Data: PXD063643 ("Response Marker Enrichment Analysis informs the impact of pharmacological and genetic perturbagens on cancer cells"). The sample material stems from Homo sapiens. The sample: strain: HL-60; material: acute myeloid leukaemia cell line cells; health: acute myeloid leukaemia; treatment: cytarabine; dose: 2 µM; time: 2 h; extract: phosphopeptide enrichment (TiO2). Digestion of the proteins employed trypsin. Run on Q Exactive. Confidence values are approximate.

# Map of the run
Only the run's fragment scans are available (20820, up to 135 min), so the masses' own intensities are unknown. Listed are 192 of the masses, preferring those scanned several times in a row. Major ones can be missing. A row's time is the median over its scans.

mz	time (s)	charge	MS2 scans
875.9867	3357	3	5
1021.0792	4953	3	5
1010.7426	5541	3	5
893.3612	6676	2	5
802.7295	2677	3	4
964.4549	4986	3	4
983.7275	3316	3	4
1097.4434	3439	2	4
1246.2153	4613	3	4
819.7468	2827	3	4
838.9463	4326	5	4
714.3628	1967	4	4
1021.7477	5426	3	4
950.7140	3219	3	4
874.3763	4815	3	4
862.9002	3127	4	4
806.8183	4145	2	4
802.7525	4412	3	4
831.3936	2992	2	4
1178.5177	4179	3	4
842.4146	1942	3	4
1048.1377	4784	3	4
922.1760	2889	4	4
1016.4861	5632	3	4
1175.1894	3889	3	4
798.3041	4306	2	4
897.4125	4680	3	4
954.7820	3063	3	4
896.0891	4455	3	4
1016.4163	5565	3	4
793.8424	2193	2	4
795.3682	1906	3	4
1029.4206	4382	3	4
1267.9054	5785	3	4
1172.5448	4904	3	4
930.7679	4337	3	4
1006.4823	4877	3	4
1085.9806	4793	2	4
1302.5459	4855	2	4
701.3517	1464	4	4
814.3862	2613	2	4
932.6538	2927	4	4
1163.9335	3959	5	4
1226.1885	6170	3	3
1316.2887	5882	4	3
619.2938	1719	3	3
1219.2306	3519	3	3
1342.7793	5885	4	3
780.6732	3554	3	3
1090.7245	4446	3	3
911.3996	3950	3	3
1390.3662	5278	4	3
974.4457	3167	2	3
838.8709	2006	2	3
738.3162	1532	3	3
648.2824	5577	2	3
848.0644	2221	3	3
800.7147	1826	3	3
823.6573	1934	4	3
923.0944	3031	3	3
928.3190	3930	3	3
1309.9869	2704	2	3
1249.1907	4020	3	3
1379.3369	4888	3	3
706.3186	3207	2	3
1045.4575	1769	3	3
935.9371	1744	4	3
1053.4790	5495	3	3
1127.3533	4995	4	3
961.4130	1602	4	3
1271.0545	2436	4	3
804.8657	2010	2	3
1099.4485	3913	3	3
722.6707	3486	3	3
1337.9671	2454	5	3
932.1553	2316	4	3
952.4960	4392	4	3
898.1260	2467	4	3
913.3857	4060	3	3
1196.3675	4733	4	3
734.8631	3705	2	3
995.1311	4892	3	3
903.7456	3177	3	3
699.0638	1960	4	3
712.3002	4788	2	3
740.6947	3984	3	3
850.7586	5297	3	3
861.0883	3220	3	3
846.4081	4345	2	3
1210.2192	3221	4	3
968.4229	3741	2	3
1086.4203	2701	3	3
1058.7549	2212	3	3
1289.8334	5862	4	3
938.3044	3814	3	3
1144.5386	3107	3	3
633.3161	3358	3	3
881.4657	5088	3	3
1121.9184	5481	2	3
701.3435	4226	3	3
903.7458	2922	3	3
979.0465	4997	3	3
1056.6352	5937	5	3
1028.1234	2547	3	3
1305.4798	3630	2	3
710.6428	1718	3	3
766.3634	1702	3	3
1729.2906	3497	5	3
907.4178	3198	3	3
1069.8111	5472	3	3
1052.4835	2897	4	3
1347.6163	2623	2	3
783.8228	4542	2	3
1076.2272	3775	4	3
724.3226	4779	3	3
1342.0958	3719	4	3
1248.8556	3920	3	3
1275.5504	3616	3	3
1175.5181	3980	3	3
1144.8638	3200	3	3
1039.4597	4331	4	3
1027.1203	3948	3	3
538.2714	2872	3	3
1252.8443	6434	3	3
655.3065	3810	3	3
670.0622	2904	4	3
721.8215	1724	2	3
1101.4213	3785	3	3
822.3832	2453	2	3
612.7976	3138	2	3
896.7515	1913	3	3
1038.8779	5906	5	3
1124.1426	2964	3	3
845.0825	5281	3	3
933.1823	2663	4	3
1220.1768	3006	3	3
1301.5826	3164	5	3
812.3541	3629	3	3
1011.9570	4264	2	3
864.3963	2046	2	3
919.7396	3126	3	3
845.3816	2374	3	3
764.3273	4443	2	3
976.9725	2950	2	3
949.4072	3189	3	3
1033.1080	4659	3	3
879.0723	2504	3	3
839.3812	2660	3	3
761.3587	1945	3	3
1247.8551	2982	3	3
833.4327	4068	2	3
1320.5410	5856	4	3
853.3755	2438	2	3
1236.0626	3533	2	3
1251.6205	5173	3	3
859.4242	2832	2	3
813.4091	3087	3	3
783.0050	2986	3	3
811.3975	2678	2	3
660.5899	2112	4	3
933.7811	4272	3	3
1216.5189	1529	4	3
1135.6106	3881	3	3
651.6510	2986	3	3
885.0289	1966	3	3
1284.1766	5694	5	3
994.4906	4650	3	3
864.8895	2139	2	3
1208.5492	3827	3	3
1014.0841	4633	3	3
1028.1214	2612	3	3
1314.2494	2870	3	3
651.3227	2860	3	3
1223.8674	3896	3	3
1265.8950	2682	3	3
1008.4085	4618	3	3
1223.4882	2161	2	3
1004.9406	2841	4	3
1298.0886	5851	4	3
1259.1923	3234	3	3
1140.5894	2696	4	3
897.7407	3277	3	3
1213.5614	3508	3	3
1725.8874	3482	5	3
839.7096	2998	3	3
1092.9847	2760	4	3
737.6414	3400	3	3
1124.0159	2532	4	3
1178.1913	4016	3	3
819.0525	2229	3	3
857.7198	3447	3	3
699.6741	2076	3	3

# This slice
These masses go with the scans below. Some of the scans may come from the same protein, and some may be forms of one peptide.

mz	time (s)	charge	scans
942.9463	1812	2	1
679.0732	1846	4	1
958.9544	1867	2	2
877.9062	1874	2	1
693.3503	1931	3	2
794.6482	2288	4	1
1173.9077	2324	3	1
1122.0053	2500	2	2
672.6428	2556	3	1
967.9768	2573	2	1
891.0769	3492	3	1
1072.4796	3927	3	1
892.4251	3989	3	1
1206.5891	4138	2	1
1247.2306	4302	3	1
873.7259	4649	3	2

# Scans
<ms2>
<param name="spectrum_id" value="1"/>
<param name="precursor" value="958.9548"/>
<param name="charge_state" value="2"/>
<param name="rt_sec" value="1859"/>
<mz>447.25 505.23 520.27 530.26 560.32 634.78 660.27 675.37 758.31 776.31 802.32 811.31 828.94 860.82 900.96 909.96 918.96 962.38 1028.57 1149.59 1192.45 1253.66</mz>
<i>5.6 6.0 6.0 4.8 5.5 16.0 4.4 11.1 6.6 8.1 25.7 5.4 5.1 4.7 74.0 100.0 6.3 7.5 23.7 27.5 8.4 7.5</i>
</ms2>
Top hit: YPSSISSS[+79.9663]PQKDLTQAK
Posterior probability: 30%
Not ruled out: YPSSISS[+79.9663]SPQKDLTQAK (5%); YPSSIS[+79.9663]SSPQKDLTQAK (5%); YPSS[+79.9663]ISSSPQKDLTQAK (5%); something else (55%)
Protein: Ubiquitin-associated protein 2-like (UBAP2L, Q14157), if the peptide is right
Labelled peaks (best match):
ion	m/z
y(4)	447.25
b(5)-18	530.26
y(6)	675.37
precursor-98^2	909.96
y(9)	1028.57

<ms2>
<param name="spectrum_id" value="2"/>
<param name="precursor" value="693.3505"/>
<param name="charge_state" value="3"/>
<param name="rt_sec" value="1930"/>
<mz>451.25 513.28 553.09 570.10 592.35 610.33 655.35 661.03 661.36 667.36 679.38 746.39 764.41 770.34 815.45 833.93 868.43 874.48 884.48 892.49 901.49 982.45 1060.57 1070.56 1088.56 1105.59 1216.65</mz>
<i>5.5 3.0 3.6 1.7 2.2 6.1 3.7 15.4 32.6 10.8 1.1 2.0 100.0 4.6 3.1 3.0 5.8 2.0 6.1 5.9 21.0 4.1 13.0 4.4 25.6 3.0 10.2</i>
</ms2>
Top hit: RPAPAVS[+79.9663]PGSWKPGPPGSPR
Posterior probability: 80%
Not ruled out: RPAPAVSPGS[+79.9663]WKPGPPGSPR (10%)
Protein: Chromosome alignment-maintaining phosphoprotein 1 (CHAMP1, Q96JM3)
Labelled peaks (best match):
ion	m/z
y(5)	513.28
b(6)	592.35
y(6)	610.33
y(7)	667.36
y(8)-18	746.39
y(8)	764.41
b(9)-98	815.45
y(17)-18^2	868.43
y(9)-18	874.48
y(9)	892.49
b(10)-18	982.45
y(10)-18	1060.57
b(11)-98	1088.56
b(12)-98	1216.65

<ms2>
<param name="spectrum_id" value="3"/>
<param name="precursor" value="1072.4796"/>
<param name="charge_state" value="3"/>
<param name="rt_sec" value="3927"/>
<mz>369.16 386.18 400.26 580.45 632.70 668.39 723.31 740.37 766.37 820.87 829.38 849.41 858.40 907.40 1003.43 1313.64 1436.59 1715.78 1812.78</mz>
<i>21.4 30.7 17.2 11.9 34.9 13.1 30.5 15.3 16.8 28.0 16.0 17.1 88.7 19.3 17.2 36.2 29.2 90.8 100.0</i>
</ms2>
Top hit: QAWMGPIC[+57.0215]QLAFPGTGEASSGSTDAQS[+79.9663]PKR
Posterior probability: 40%
Not ruled out: QAWMGPIC[+57.0215]QLAFPGTGEASSGS[+79.9663]TDAQSPKR (5%); something else (55%)
Protein: Docking protein 3 (DOK3, Q7L591), if the peptide is right
Labelled peaks (best match):
ion	m/z
b(3)-17	369.16
b(3)	386.18
y(3)	400.26
y(6)-98	668.39
y(6)	766.37
b(16)	1715.78
y(18)	1812.78

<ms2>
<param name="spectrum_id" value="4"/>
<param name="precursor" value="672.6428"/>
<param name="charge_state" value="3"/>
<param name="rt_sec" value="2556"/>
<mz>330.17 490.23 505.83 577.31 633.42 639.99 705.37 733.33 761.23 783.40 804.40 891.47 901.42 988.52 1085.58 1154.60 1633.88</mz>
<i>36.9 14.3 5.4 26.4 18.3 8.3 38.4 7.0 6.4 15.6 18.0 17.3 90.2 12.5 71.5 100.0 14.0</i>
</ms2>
Top hit: MSMTGAGKS[+79.9663]PPSVQSLAMR
Posterior probability: 65%
Not ruled out: MS[+79.9663]MTGAGKSPPSVQSLAMR (10%); MSMT[+79.9663]GAGKSPPSVQSLAMR (10%)
Protein: Histone-lysine N-methyltransferase EHMT2 (EHMT2, Q96KQ7)
Labelled peaks (best match):
ion	m/z
y(6)	705.37
y(8)	891.47
y(9)	988.52
y(10)	1085.58
y(11)-98	1154.60

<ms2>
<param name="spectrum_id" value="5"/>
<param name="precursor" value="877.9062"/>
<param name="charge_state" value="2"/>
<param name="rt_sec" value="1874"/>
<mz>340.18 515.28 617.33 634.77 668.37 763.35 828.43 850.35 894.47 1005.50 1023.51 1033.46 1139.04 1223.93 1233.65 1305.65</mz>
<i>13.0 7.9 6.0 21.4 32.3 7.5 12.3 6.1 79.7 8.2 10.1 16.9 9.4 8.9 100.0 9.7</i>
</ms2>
Top hit: EGS[+79.9663]PAPLEPEPGAAQPK
Posterior probability: 90%
Protein: Forkhead box protein K2 (FOXK2, Q01167)
Labelled peaks:
ion	m/z
y(12)^2	617.33
y(7)	668.37
b(8)-98	763.35
y(9)	894.47
y(10)-18	1005.50
y(10)	1023.51
y(12)	1233.65

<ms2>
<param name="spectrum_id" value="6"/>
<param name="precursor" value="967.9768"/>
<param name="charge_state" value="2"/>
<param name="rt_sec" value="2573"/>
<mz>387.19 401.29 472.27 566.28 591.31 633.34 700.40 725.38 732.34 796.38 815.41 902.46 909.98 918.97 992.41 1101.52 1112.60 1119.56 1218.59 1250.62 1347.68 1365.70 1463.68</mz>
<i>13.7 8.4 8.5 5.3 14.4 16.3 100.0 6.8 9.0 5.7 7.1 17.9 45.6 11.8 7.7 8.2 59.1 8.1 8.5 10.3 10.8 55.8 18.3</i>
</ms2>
Top hit: IKTEPSS[+79.9663]PLSDPSDIIR
Posterior probability: 90%
Protein: Zinc finger and BTB domain-containing protein 21 (ZBTB21, Q9ULJ3)
Labelled peaks:
ion	m/z
y(3)	401.29
b(4)	472.27
y(11)-98^2	591.31
y(6)	700.40
b(7)-98	725.38
y(13)^2	732.34
y(8)	902.46
y(10)	1112.60
y(13)-98	1365.70
y(13)	1463.68

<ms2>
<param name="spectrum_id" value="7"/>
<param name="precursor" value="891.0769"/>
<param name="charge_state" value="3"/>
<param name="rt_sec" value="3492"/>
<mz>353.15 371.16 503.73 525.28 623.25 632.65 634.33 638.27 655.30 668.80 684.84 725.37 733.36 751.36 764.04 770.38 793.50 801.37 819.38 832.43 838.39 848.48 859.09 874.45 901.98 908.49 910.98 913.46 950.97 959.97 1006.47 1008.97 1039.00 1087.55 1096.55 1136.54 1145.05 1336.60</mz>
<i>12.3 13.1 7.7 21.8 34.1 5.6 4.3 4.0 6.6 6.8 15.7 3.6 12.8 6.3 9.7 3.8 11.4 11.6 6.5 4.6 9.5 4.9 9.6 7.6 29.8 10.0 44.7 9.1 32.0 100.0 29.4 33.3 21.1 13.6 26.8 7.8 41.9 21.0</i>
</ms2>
Top hit: GLNPDGTPALSTLGGFS[+79.9663]PASKPSS[+79.9663]PR
Posterior probability: 70%
Not ruled out: GLNPDGTPALSTLGGFS[+79.9663]PASKPS[+79.9663]SPR (20%)
Protein: Cyclin-L1 (CCNL1, Q9UK58)
Labelled peaks (best match):
ion	m/z
y(9)^2	503.73
y(5)-98	525.28
y(5)	623.25
b(7)-17	638.27
b(7)	655.30
y(13)-98^2	668.80
y(6)	751.36
y(16)-98^2	819.38
y(7)	838.39
y(9)-98	908.49
y(19)-98^2	959.97
y(9)	1006.47
y(19)^2	1008.97
y(21)-98^2	1039.00
y(23)-98^2	1145.05
y(13)-98	1336.60

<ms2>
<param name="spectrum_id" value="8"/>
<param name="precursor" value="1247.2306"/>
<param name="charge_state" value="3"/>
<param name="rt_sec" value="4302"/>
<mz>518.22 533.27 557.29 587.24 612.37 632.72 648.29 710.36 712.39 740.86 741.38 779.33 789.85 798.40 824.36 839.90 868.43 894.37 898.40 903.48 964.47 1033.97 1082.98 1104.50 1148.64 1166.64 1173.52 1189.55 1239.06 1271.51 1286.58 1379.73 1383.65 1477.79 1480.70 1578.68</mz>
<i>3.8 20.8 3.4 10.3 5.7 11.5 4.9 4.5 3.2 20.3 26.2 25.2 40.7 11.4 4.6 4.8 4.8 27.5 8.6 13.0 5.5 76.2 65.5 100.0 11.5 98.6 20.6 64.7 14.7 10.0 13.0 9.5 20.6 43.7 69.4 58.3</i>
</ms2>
Top hit: LAALKDEPQTVPDVPSFGES[+79.9663]PPLS[+79.9663]PIDMDTQER
Posterior probability: 55%
Not ruled out: LAALKDEPQTVPDVPS[+79.9663]FGESPPLS[+79.9663]PIDMDTQER (30%)
Protein: Transcription factor JunD (JUND, P17535)
Labelled peaks (best match):
ion	m/z
int. PSFGE	518.22
y(4)	533.27
b(6)	612.37
y(5)	648.29
y(13)-98^2	740.86
y(6)	779.33
y(13)^2	789.85
y(14)-98^2	824.36
y(7)	894.37
y(19)-98^2	1082.98
y(9)	1104.50
b(11)-18	1148.64
b(11)	1166.64
y(10)-98	1173.52
y(10)	1271.51
y(12)-98	1383.65
b(14)	1477.79
y(13)-98	1480.70
y(13)	1578.68

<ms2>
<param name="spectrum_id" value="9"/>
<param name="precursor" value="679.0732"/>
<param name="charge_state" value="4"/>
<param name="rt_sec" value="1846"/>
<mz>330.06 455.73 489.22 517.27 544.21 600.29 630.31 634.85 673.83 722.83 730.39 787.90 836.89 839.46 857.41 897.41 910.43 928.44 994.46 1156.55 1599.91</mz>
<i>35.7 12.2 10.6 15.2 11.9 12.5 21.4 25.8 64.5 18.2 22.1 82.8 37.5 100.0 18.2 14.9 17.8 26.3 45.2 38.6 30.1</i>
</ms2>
Top hit: EKGPTTGEGALDLSDVHS[+79.9663]PPKSPEGK
Posterior probability: 75%
Not ruled out: EKGPTTGEGALDLS[+79.9663]DVHSPPKSPEGK (15%)
Protein: Centrosomal protein 43 (CEP43, O95684)
Labelled peaks (best match):
ion	m/z
b(10)-18^2	455.73
y(5)	517.27
y(13)-98^2	673.83
y(13)^2	722.83
y(14)-98^2	730.39
y(15)-98^2	787.90
y(15)^2	836.89
y(8)	839.46
b(9)	857.41
b(10)-18	910.43
b(10)	928.44
b(12)	1156.55

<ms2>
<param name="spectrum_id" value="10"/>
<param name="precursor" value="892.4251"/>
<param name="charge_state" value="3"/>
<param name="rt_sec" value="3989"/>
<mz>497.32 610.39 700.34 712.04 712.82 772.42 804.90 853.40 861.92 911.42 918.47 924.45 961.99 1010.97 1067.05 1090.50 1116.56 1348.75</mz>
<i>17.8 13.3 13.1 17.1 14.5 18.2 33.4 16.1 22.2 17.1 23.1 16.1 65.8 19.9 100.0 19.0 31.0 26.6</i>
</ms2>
Top hit: no peptide assigned

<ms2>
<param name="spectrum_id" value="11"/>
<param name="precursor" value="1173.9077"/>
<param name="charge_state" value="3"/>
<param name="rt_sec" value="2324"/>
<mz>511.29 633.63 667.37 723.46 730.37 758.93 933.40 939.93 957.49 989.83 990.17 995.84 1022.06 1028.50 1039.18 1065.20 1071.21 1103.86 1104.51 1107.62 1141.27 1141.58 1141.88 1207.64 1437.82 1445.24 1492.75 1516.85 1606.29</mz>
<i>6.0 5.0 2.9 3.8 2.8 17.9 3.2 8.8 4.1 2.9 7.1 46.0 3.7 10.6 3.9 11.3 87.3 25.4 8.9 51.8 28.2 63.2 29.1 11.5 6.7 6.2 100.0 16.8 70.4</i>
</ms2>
Top hit: PLPEPSEQEGESVKAS[+79.9663]QEPSPKPGTEVIPAAPR via the M+1 peak
Posterior probability: 25%
Not ruled out: PLPEPSEQEGES[+79.9663]VKASQEPSPKPGTEVIPAAPR via the M+1 peak (25%); PLPEPS[+79.9663]EQEGESVKASQEPSPKPGTEVIPAAPR via the M+1 peak (5%); something else (45%)
Protein: FLYWCH family member 2 (FLYWCH2, Q96CP2), if the peptide is right
Labelled peaks (best match):
ion	m/z
y(7)	723.46
y(15)^2	758.93
y(11)	1107.62
y(24)-98^2	1207.64
y(29)-98^2	1492.75
y(15)	1516.85

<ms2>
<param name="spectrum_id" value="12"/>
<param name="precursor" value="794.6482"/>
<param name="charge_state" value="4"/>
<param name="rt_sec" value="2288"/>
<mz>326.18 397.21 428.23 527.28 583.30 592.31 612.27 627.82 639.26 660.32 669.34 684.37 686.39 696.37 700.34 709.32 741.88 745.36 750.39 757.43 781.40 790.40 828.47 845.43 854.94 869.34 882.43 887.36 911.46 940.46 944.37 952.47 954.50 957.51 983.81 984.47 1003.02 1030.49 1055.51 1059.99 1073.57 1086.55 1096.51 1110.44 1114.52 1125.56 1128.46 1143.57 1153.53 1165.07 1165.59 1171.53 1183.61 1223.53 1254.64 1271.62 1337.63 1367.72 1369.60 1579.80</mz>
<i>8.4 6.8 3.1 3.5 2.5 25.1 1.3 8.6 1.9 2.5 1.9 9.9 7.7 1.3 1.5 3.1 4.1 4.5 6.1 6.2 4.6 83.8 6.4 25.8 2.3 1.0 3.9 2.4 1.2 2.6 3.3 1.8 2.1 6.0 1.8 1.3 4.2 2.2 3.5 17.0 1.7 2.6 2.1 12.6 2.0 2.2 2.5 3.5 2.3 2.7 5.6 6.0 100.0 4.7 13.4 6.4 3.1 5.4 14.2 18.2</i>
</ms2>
Top hit: VKPPPS[+79.9663]PTTEGPSLQPDLAPEEAAGTQRPK
Posterior probability: 75%
Not ruled out: VKPPPSPT[+79.9663]TEGPSLQPDLAPEEAAGTQRPK (10%); VKPPPSPTT[+79.9663]EGPSLQPDLAPEEAAGTQRPK (5%)
Protein: PALM2-AKAP2 fusion protein (PALM2AKAP2, Q9Y2D5)
Labelled peaks (best match):
ion	m/z
y(15)^3	527.28
y(11)-18^2	583.30
y(11)^2	592.31
y(12)^2	627.82
y(13)^2	684.37
y(6)	686.39
y(14)^2	741.88
y(7)	757.43
y(15)-18^2	781.40
y(15)^2	790.40
y(8)	828.47
y(16)-18^2	845.43
b(18)-18^2	952.47
y(18)^2	954.50
y(9)	957.51
y(19)^2	1003.02
b(11)-98	1073.57
y(10)	1086.55
b(10)-18	1096.51
b(10)	1114.52
b(22)-98^2	1125.56
b(11)-18	1153.53
y(11)-18	1165.59
b(11)	1171.53
y(11)	1183.61
y(12)	1254.64
b(13)-18	1337.63
y(13)	1367.72
y(15)	1579.80

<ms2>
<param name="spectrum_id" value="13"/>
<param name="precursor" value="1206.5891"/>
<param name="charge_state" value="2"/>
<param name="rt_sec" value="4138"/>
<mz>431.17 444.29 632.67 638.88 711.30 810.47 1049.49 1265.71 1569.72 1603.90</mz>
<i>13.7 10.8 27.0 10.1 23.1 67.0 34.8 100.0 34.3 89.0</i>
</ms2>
Top hit: T[+79.9663]PPC[+57.0215]C[+57.0215]LPQIPGVTTPPTAPLSK
Posterior probability: 60%
Not ruled out: something else (40%)
Protein: Eukaryotic translation initiation factor 4E-binding protein 3 (EIF4EBP3, O60516), if the peptide is right
Labelled peaks:
ion	m/z
y(4)	444.29
b(6)-98	711.30
y(8)	810.47
b(9)-98	1049.49
y(13)	1265.71
y(16)	1603.90

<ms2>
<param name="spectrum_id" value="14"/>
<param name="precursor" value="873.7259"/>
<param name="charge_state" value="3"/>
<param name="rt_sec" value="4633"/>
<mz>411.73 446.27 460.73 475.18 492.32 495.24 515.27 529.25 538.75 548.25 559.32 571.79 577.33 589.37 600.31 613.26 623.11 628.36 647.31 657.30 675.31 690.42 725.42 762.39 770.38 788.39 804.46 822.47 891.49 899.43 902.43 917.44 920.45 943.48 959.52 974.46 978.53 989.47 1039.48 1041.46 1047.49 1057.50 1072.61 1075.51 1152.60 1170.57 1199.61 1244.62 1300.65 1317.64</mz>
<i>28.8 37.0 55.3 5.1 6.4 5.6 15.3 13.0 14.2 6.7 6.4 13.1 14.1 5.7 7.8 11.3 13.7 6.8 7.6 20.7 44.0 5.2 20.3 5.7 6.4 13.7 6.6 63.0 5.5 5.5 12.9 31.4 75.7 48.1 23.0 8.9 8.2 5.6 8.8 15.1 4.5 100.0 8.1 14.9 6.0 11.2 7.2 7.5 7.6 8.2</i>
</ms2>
Top hit: TPS[+79.9663]PLVLEGTIEQSS[+79.9663]PPLS[+79.9663]PTTK
Posterior probability: 70%
Not ruled out: T[+79.9663]PSPLVLEGTIEQSS[+79.9663]PPLS[+79.9663]PTTK (20%); TPS[+79.9663]PLVLEGTIEQS[+79.9663]SPPLS[+79.9663]PTTK (5%)
Protein: Lymphocyte-specific protein 1 (LSP1, P33241)
Labelled peaks (best match):
ion	m/z
y(4)	446.27
y(8)^2	460.73
y(9)-98^2	495.24
y(5)-98	515.27
y(10)-98^2	538.75
b(6)-98	577.33
y(5)	613.26
y(6)-98	628.36
b(6)-18	657.30
b(6)	675.31
b(7)-98	690.42
y(7)-98	725.42
b(7)-18	770.38
b(7)	788.39
y(8)-98	822.47
b(8)-18	899.43
y(8)-18	902.43
b(8)	917.44
y(8)	920.45
b(9)	974.46
y(9)-98	989.47
b(10)-18	1057.50
b(10)	1075.51
b(11)-18	1170.57
b(12)	1317.64

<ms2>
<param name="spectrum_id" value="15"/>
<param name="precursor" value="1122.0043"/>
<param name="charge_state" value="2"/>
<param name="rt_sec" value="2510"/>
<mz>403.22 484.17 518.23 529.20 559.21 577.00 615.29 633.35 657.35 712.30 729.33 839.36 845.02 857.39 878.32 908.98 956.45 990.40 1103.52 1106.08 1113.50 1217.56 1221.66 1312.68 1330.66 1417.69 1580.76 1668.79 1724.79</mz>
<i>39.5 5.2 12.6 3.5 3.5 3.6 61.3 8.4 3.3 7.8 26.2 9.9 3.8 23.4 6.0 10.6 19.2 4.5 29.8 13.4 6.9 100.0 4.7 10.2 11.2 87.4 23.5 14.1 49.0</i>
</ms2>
Top hit: QDSSTGSYSINFVQNPNNN[+0.9840]R
Posterior probability: 40%
Not ruled out: QDSSTGSYSINFVQNPN[+0.9840]NNR (30%); QDSSTGSYSINFVQNPNN[+0.9840]NR (30%)
Protein: Tetratricopeptide repeat protein 1 (TTC1, Q99614)
Labelled peaks (best match):
ion	m/z
y(4)	518.23
b(6)-17	559.21
y(5)	615.29
y(6)-17	712.30
y(6)	729.33
y(7)	857.39
y(8)	956.45
y(9)	1103.52
precursor-17^2	1113.50
y(10)	1217.56
y(11)	1330.66
y(12)	1417.69
y(13)	1580.76
y(15)	1724.79

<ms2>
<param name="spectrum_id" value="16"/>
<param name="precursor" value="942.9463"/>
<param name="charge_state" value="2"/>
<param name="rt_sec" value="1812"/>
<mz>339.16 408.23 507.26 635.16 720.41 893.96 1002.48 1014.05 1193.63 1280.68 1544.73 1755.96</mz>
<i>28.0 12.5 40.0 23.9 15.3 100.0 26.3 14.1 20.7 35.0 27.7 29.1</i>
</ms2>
Top hit: [-17.0265]-QGLGPASTTSPSPGPRS[+79.9663]PK
Posterior probability: 85%
Not ruled out: [-17.0265]-QGLGPASTTSPS[+79.9663]PGPRSPK (5%)
Protein: Rho GTPase-activating protein 4 (ARHGAP4, P98171)
Labelled peaks (best match):
ion	m/z
b(4)	339.16
b(6)	507.26
y(7)-98	720.41
precursor-98^2	893.96
y(9)	1002.48
y(12)-98	1193.63
y(13)-98	1280.68

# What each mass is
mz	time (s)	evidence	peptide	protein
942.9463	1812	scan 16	[-17.0265]-QGLGPASTTSPSPGPRS[+79.9663]PK (site uncertain)	ARHGAP4
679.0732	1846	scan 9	EKGPTTGEGALDLSDVHS[+79.9663]PPKSPEGK (site uncertain)	CEP43
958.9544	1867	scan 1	YPSSISSS[+79.9663]PQKDLTQAK (only a guess)	UBAP2L, if the peptide is right
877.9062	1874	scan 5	EGS[+79.9663]PAPLEPEPGAAQPK	FOXK2
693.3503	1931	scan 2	RPAPAVS[+79.9663]PGSWKPGPPGSPR (site uncertain)	CHAMP1
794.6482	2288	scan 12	VKPPPS[+79.9663]PTTEGPSLQPDLAPEEAAGTQRPK (site uncertain)	PALM2AKAP2
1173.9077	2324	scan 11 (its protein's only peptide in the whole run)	PLPEPSEQEGESVKAS[+79.9663]QEPSPKPGTEVIPAAPR via the M+1 peak (only a guess)	FLYWCH2, if the peptide is right (rests on one peptide)
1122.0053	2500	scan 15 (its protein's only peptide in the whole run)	QDSSTGSYSINFVQNPNNN[+0.9840]R (site uncertain)	TTC1 (rests on one peptide)
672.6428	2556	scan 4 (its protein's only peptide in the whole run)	MSMTGAGKS[+79.9663]PPSVQSLAMR (site uncertain)	EHMT2 (rests on one peptide)
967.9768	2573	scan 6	IKTEPSS[+79.9663]PLSDPSDIIR	ZBTB21
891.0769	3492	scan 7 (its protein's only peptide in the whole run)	GLNPDGTPALSTLGGFS[+79.9663]PASKPSS[+79.9663]PR (site uncertain)	CCNL1 (rests on one peptide)
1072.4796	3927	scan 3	QAWMGPIC[+57.0215]QLAFPGTGEASSGSTDAQS[+79.9663]PKR (only a guess)	DOK3, if the peptide is right
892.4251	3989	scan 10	unassigned	-
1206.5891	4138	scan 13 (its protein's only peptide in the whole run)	T[+79.9663]PPC[+57.0215]C[+57.0215]LPQIPGVTTPPTAPLSK (uncertain)	EIF4EBP3, if the peptide is right (rests on one peptide)
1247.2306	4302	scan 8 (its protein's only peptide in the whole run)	LAALKDEPQTVPDVPSFGES[+79.9663]PPLS[+79.9663]PIDMDTQER (site uncertain)	JUND (rests on one peptide)
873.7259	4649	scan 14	TPS[+79.9663]PLVLEGTIEQSS[+79.9663]PPLS[+79.9663]PTTK (site uncertain)	LSP1